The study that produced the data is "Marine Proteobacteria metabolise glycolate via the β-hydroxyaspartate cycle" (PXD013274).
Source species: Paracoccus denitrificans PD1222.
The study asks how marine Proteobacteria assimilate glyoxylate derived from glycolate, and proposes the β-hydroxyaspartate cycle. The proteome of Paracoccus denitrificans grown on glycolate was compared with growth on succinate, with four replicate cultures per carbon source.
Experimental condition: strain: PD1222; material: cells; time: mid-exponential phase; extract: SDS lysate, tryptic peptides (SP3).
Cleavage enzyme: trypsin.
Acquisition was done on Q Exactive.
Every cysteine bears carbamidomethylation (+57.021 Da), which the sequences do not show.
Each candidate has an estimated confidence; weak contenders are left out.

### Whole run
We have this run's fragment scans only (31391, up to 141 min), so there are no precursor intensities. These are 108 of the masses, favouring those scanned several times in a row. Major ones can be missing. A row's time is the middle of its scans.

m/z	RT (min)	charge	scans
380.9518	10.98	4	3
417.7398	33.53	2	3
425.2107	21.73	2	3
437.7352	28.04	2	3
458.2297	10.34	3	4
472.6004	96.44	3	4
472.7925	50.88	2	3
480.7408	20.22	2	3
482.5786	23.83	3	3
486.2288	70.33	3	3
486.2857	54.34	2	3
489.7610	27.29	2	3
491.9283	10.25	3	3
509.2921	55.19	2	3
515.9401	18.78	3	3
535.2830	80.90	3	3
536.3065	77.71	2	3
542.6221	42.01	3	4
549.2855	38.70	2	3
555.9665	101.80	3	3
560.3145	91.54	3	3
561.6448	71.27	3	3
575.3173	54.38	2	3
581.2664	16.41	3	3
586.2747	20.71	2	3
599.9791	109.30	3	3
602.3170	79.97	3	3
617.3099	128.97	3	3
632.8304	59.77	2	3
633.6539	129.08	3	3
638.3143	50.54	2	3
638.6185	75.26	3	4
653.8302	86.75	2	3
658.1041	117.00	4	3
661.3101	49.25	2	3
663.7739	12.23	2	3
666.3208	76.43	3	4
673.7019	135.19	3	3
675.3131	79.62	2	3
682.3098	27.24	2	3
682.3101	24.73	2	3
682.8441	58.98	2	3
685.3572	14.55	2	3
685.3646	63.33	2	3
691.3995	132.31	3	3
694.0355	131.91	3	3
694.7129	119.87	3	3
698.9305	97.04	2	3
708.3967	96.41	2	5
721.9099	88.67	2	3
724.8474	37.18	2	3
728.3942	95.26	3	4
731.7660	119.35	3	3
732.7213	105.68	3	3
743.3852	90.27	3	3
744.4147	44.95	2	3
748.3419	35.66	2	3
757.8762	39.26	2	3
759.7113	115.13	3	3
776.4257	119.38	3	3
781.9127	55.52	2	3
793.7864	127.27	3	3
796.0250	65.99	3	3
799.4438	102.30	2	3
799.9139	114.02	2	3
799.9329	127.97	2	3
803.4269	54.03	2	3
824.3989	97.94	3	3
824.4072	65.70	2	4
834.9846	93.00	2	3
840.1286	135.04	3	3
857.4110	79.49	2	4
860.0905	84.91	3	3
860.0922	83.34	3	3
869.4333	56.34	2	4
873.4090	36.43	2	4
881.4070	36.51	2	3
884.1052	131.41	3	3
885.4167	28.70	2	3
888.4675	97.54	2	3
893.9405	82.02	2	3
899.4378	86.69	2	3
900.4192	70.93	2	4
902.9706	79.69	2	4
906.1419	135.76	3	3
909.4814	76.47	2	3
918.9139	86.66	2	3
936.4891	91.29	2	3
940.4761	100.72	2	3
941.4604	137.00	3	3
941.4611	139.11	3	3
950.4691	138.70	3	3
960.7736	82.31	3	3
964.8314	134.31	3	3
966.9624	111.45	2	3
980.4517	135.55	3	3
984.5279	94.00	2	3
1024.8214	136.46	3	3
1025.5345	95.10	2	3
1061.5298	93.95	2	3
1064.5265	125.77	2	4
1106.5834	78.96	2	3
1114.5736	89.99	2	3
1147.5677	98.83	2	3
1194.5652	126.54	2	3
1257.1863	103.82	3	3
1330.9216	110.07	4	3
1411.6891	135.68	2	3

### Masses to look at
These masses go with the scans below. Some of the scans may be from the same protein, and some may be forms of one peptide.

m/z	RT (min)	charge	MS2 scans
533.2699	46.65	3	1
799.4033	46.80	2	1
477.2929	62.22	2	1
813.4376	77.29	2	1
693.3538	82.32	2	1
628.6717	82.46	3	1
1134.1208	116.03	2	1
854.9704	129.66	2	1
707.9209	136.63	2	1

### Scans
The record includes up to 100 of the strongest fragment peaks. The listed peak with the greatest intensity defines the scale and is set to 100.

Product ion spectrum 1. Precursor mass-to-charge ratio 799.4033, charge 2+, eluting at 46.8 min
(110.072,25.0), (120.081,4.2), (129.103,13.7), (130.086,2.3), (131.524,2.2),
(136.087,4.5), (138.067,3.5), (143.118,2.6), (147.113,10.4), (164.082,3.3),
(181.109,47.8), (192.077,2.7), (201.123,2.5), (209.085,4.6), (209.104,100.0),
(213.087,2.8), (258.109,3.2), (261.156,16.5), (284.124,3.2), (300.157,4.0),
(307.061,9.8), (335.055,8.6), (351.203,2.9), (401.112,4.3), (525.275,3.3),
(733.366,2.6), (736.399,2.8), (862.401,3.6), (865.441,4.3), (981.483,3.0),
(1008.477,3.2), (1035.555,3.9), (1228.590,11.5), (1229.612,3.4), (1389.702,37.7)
Candidates, best first:
1. HAPDAAAVEQTFVNK, 0.90
Ion assignments: imm(H) = 110.072 | imm(F) = 120.081 | y1-H2O = 129.103 | y1-NH3 = 130.086 | y1 = 147.113 | a2 = 181.109 | b2 = 209.104 | int(PD) = 213.087 | int(EQ) = 258.109 | y2 = 261.156 | int(APD) = 284.124 | int(AVE) = 300.157 | b8 = 733.366 | y6 = 736.399 | b9 = 862.401 | y7 = 865.441 | y9 = 1035.555 | y13 = 1389.702

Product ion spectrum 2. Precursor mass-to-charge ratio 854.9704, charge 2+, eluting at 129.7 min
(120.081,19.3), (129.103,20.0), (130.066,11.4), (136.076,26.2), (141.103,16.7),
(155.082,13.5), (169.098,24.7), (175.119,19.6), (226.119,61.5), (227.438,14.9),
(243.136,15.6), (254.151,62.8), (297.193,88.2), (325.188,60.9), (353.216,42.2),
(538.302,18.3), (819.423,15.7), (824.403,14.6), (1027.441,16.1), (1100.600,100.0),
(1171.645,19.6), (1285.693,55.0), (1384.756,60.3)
Candidates, best first:
1. APGVVNAPALLAELMDK, 0.90
Ion assignments: y1-H2O = 129.103 | a2 = 141.103 | int(PG) = 155.082 | b2 = 169.098 | b3 = 226.119 | int(EL) = 243.136 | int(PGV) = 254.151 | a4 = 297.193 | b4 = 325.188 | int(PGVV) = 353.216 | b6 = 538.302 | y7 = 819.423 | y10 = 1100.600 | y11 = 1171.645 | y12 = 1285.693 | y13 = 1384.756

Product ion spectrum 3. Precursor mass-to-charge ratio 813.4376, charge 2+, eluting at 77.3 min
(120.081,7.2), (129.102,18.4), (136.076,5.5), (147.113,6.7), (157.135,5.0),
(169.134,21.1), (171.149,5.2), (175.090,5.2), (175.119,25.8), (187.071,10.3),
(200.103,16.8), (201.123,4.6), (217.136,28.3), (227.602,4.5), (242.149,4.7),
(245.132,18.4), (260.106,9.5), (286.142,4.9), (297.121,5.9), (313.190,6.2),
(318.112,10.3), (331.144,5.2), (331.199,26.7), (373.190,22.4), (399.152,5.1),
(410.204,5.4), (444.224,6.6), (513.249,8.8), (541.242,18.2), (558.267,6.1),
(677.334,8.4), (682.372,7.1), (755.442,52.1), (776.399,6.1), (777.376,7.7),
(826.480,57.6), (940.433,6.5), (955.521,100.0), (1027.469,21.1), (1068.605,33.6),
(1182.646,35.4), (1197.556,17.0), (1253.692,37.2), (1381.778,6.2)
Candidates, best first:
1. LMQANIEAPLQIER, 0.99
Ion assignments: y1 = 175.119 | int(QA) = 200.103 | a2 = 217.136 | int(LQ) = 242.149 | b2 = 245.132 | int(MQ) = 260.106 | int(MQA) = 331.144 | b3 = 373.190 | b4 = 444.224 | b5-NH3 = 541.242 | b5 = 558.267 | y12-H2O 2+ = 682.372 | y6 = 755.442 | y7 = 826.480 | y8 = 955.521 | y9 = 1068.605 | y10 = 1182.646 | y11 = 1253.692

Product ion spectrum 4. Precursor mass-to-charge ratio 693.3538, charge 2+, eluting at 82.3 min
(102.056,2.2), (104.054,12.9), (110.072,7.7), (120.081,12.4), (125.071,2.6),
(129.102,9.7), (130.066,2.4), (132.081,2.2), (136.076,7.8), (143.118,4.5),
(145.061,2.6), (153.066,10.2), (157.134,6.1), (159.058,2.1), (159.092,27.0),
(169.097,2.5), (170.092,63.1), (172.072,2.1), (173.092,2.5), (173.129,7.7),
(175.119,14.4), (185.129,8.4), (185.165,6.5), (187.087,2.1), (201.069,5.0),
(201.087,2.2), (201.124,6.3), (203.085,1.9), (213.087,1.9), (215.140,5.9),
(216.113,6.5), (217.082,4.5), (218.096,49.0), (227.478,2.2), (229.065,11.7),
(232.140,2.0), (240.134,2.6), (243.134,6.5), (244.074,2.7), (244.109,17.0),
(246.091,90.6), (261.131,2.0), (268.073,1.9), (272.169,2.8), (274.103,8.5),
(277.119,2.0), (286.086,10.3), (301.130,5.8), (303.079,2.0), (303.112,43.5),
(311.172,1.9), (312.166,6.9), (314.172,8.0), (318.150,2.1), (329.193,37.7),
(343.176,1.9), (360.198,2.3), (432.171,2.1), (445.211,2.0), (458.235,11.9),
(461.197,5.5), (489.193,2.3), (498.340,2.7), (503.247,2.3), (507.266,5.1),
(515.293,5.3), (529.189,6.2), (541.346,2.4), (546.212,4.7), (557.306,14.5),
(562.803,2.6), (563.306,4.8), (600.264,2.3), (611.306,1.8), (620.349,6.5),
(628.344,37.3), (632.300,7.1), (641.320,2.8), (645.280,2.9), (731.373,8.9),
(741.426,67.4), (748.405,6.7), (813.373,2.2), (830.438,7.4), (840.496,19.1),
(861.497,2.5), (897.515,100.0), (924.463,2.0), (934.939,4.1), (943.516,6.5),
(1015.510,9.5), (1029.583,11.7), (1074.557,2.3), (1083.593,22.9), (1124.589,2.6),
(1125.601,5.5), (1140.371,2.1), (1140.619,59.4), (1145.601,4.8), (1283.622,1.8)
Candidates, best first:
1. NMGWGVIAVEGPR, 0.99
Ion assignments: imm(E) = 102.056 | imm(M) = 104.054 | int(IA-CO) = 157.134 | imm(W) = 159.092 | y1 = 175.119 | int(IA) = 185.129 | int(GW-CO) = 216.113 | a2 = 218.096 | b2-NH3 = 229.065 | int(GW) = 244.109 | b2 = 246.091 | y2 = 272.169 | b3-NH3 = 286.086 | int(GWG) = 301.130 | b3 = 303.112 | y3-NH3 = 312.166 | y3 = 329.193 | int(WGV) = 343.176 | int(MGWG) = 432.171 | y4 = 458.235 | a4 = 461.197 | b4 = 489.193 | b5-NH3 = 529.189 | b5 = 546.212 | y5 = 557.306 | y6 = 628.344 | b6 = 645.280 | y7 = 741.426 | y8 = 840.496 | y9 = 897.515 | y10 = 1083.593 | y11 = 1140.619

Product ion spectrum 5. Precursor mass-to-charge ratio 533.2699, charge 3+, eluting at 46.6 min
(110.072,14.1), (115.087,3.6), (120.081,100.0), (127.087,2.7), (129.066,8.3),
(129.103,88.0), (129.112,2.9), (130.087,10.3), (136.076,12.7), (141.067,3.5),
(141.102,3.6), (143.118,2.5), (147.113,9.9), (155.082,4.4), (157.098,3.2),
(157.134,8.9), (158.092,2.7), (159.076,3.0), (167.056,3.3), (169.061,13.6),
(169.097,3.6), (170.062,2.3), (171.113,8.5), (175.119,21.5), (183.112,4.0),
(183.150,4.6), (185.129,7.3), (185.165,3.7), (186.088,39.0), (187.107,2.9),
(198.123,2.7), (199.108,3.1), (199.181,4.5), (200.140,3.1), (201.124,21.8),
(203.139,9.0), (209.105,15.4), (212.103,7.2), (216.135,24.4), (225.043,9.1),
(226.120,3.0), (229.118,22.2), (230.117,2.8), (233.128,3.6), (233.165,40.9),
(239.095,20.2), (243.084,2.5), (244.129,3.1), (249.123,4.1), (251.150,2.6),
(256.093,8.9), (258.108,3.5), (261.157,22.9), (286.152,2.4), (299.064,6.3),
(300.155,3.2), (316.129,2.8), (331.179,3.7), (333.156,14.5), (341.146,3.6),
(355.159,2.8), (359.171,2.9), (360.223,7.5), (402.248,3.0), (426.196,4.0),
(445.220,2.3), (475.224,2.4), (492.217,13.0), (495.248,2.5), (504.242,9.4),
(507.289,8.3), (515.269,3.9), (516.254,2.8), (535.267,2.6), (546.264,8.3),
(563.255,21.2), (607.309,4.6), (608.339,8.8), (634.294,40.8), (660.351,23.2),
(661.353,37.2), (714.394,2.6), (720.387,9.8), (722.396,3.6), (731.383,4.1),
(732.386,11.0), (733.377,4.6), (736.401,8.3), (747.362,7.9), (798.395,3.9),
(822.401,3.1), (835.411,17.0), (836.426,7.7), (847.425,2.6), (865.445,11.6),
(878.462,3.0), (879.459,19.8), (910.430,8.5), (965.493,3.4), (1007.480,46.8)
The same neutral mass as scan 1, in a different charge state and at about the same time. The peaks in common include that scan's b2, b8, y1, y2, y6 and y7.
Candidates, best first:
1. HAPDAAAVEQTFVNK, 0.99
Ion assignments: imm(H) = 110.072 | imm(F) = 120.081 | y1-H2O = 129.103 | y1-NH3 = 130.087 | y1 = 147.113 | b2 = 209.105 | y2-NH3 = 244.129 | int(DAA) = 258.108 | y2 = 261.157 | int(AVE) = 300.155 | int(APDA) = 355.159 | y3 = 360.223 | int(PDAAA) = 426.196 | b5 = 492.217 | y4 = 507.289 | b11 2+ = 546.264 | b6 = 563.255 | y5 = 608.339 | b7 = 634.294 | b8 = 733.377 | y6 = 736.401 | y7-H2O = 847.425 | y7 = 865.445

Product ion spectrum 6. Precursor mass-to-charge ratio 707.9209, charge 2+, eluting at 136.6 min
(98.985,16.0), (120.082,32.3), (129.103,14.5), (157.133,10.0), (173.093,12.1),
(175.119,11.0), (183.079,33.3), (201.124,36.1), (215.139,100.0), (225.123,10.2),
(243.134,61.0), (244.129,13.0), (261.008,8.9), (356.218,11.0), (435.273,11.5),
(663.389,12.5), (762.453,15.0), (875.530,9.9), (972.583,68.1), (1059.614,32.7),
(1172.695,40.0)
Candidates, best first:
1. EIISPLVLDFLR, 0.99
Ion assignments: imm(F) = 120.082 | y1 = 175.119 | int(IS) = 201.124 | a2 = 215.139 | b2-H2O = 225.123 | b2 = 243.134 | b3 = 356.218 | y3 = 435.273 | y5 = 663.389 | y6 = 762.453 | y7 = 875.530 | y8 = 972.583 | y9 = 1059.614 | y10 = 1172.695

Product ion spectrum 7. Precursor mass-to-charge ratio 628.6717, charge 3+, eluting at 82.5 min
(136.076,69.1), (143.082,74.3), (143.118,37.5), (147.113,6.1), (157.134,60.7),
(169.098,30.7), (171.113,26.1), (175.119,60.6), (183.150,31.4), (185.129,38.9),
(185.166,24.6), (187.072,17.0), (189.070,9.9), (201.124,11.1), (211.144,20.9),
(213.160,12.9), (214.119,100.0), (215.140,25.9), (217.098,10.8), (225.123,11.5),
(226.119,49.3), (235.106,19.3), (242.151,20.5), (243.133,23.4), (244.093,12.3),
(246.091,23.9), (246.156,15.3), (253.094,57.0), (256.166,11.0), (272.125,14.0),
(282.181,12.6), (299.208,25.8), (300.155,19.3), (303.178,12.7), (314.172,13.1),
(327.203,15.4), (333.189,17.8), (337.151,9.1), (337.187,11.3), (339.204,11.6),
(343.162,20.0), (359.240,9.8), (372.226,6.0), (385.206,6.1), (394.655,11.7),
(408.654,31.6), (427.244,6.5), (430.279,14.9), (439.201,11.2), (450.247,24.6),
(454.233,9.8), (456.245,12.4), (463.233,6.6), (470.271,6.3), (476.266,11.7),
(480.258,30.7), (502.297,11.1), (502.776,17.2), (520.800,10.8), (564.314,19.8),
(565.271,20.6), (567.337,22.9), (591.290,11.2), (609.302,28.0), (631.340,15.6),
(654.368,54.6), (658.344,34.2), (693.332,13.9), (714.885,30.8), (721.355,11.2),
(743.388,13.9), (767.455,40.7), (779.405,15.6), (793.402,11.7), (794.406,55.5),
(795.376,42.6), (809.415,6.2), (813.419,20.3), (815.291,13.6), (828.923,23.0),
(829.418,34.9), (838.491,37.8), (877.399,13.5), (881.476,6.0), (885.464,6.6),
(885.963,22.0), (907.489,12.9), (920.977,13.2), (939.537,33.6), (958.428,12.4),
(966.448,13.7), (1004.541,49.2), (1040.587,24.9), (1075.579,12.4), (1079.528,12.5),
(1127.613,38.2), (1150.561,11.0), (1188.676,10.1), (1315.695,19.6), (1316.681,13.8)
Candidates, best first:
1. AAAIELGMSTTALSHAIAR, 0.99
Ion assignments: b2 = 143.082 | y1 = 175.119 | b3 = 214.119 | y2 = 246.156 | int(AAI) = 256.166 | a4 = 299.208 | int(ELG) = 300.155 | int(AIE) = 314.172 | b4 = 327.203 | y3 = 359.240 | int(AAIE) = 385.206 | y4 = 430.279 | b5 = 456.245 | y9 2+ = 470.271 | y10 2+ = 520.800 | y11 2+ = 564.314 | y5 = 567.337 | y6 = 654.368 | y13 2+ = 658.344 | y14 2+ = 714.885 | y7 = 767.455 | y15 2+ = 779.405 | y8 = 838.491 | y9 = 939.537 | y10 = 1040.587 | y11 = 1127.613 | y13 = 1315.695

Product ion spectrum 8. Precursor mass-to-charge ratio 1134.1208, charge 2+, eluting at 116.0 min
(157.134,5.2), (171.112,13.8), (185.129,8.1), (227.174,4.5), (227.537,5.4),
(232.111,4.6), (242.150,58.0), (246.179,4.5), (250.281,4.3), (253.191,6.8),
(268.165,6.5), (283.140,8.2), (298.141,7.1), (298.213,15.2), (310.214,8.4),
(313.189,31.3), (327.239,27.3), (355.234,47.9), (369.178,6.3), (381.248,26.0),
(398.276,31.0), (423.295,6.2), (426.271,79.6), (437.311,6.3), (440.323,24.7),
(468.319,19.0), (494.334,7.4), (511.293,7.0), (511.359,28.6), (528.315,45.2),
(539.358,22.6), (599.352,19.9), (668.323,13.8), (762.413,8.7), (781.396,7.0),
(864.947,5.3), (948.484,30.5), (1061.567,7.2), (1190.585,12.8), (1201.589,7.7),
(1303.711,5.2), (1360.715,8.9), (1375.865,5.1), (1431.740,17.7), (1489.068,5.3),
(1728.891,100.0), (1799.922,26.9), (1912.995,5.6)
Candidates, best first:
1. GIALLAPAEAGLEIGEYAPNAVK, 0.99
Ion assignments: int(IA-CO) = 157.134 | b2 = 171.112 | int(IA) = 185.129 | int(LL) = 227.174 | b3 = 242.150 | y2 = 246.179 | int(APN) = 283.140 | int(PAE) = 298.141 | int(IAL) = 298.213 | a4 = 327.239 | b4 = 355.234 | int(APAE) = 369.178 | a5 = 440.323 | b5 = 468.319 | y5-NH3 = 511.293 | a6 = 511.359 | y5 = 528.315 | b6 = 539.358 | y6 = 599.352 | y7 = 762.413 | y17 2+ = 864.947 | y9 = 948.484 | y10 = 1061.567 | y12 = 1303.711 | y13 = 1360.715 | y14 = 1431.740 | y17 = 1728.891 | y18 = 1799.922 | y19 = 1912.995

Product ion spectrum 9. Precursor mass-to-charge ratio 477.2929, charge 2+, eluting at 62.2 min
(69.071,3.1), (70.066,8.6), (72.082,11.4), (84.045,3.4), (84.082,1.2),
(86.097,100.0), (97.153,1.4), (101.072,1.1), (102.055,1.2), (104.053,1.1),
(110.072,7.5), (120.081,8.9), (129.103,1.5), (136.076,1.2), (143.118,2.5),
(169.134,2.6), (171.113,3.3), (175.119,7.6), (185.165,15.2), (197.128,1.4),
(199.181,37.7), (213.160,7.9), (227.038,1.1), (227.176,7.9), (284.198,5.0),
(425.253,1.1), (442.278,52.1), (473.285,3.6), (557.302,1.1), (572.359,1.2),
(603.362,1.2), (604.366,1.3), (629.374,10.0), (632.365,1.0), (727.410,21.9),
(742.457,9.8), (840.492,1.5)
Candidates, best first:
1. IIGIDPGLR, 0.99
Ion assignments: imm(P) = 70.066 | imm(L/I) = 86.097 | int(IG-CO) = 143.118 | int(IG) = 171.113 | y1 = 175.119 | a2 = 199.181 | b2 = 227.176 | b3 = 284.198 | y4-NH3 = 425.253 | y4 = 442.278 | y5 = 557.302 | y7 = 727.410 | y8 = 840.492

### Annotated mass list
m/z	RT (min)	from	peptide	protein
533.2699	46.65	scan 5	HAPDAAAVEQTFVNK	ruvC
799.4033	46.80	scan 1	HAPDAAAVEQTFVNK	ruvC
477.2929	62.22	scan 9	IIGIDPGLR	ruvC
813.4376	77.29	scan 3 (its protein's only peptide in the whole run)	LMQANIEAPLQIER	Transcriptional regulator, AraC family with amidase-like domain (A1BBQ9) (rests on one peptide)
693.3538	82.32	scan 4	NMGWGVIAVEGPR	ruvC
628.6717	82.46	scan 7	AAAIELGMSTTALSHAIAR	Transcriptional regulator, LysR family (A1BAU4)
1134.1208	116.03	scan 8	GIALLAPAEAGLEIGEYAPNAVK	ruvC
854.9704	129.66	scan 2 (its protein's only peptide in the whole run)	APGVVNAPALLAELMDK	HupH hydrogenase expression protein (A1B6P1) (rests on one peptide)
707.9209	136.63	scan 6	EIISPLVLDFLR	Transcriptional regulator, LysR family (A1BAU4)

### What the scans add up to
- Scans 1, 4, 5, 8 and 9: 4 peptides of Crossover junction endodeoxyribonuclease RuvC (ruvC, A1AZW4). These scans cover residues 3-24, 58-72 and 85-107 of its 164 residues.
- Scans 6 and 7: 2 peptides of Transcriptional regulator, LysR family (Pden_4575, A1BAU4). These scans cover residues 45-63 and 129-140 of its 322 residues.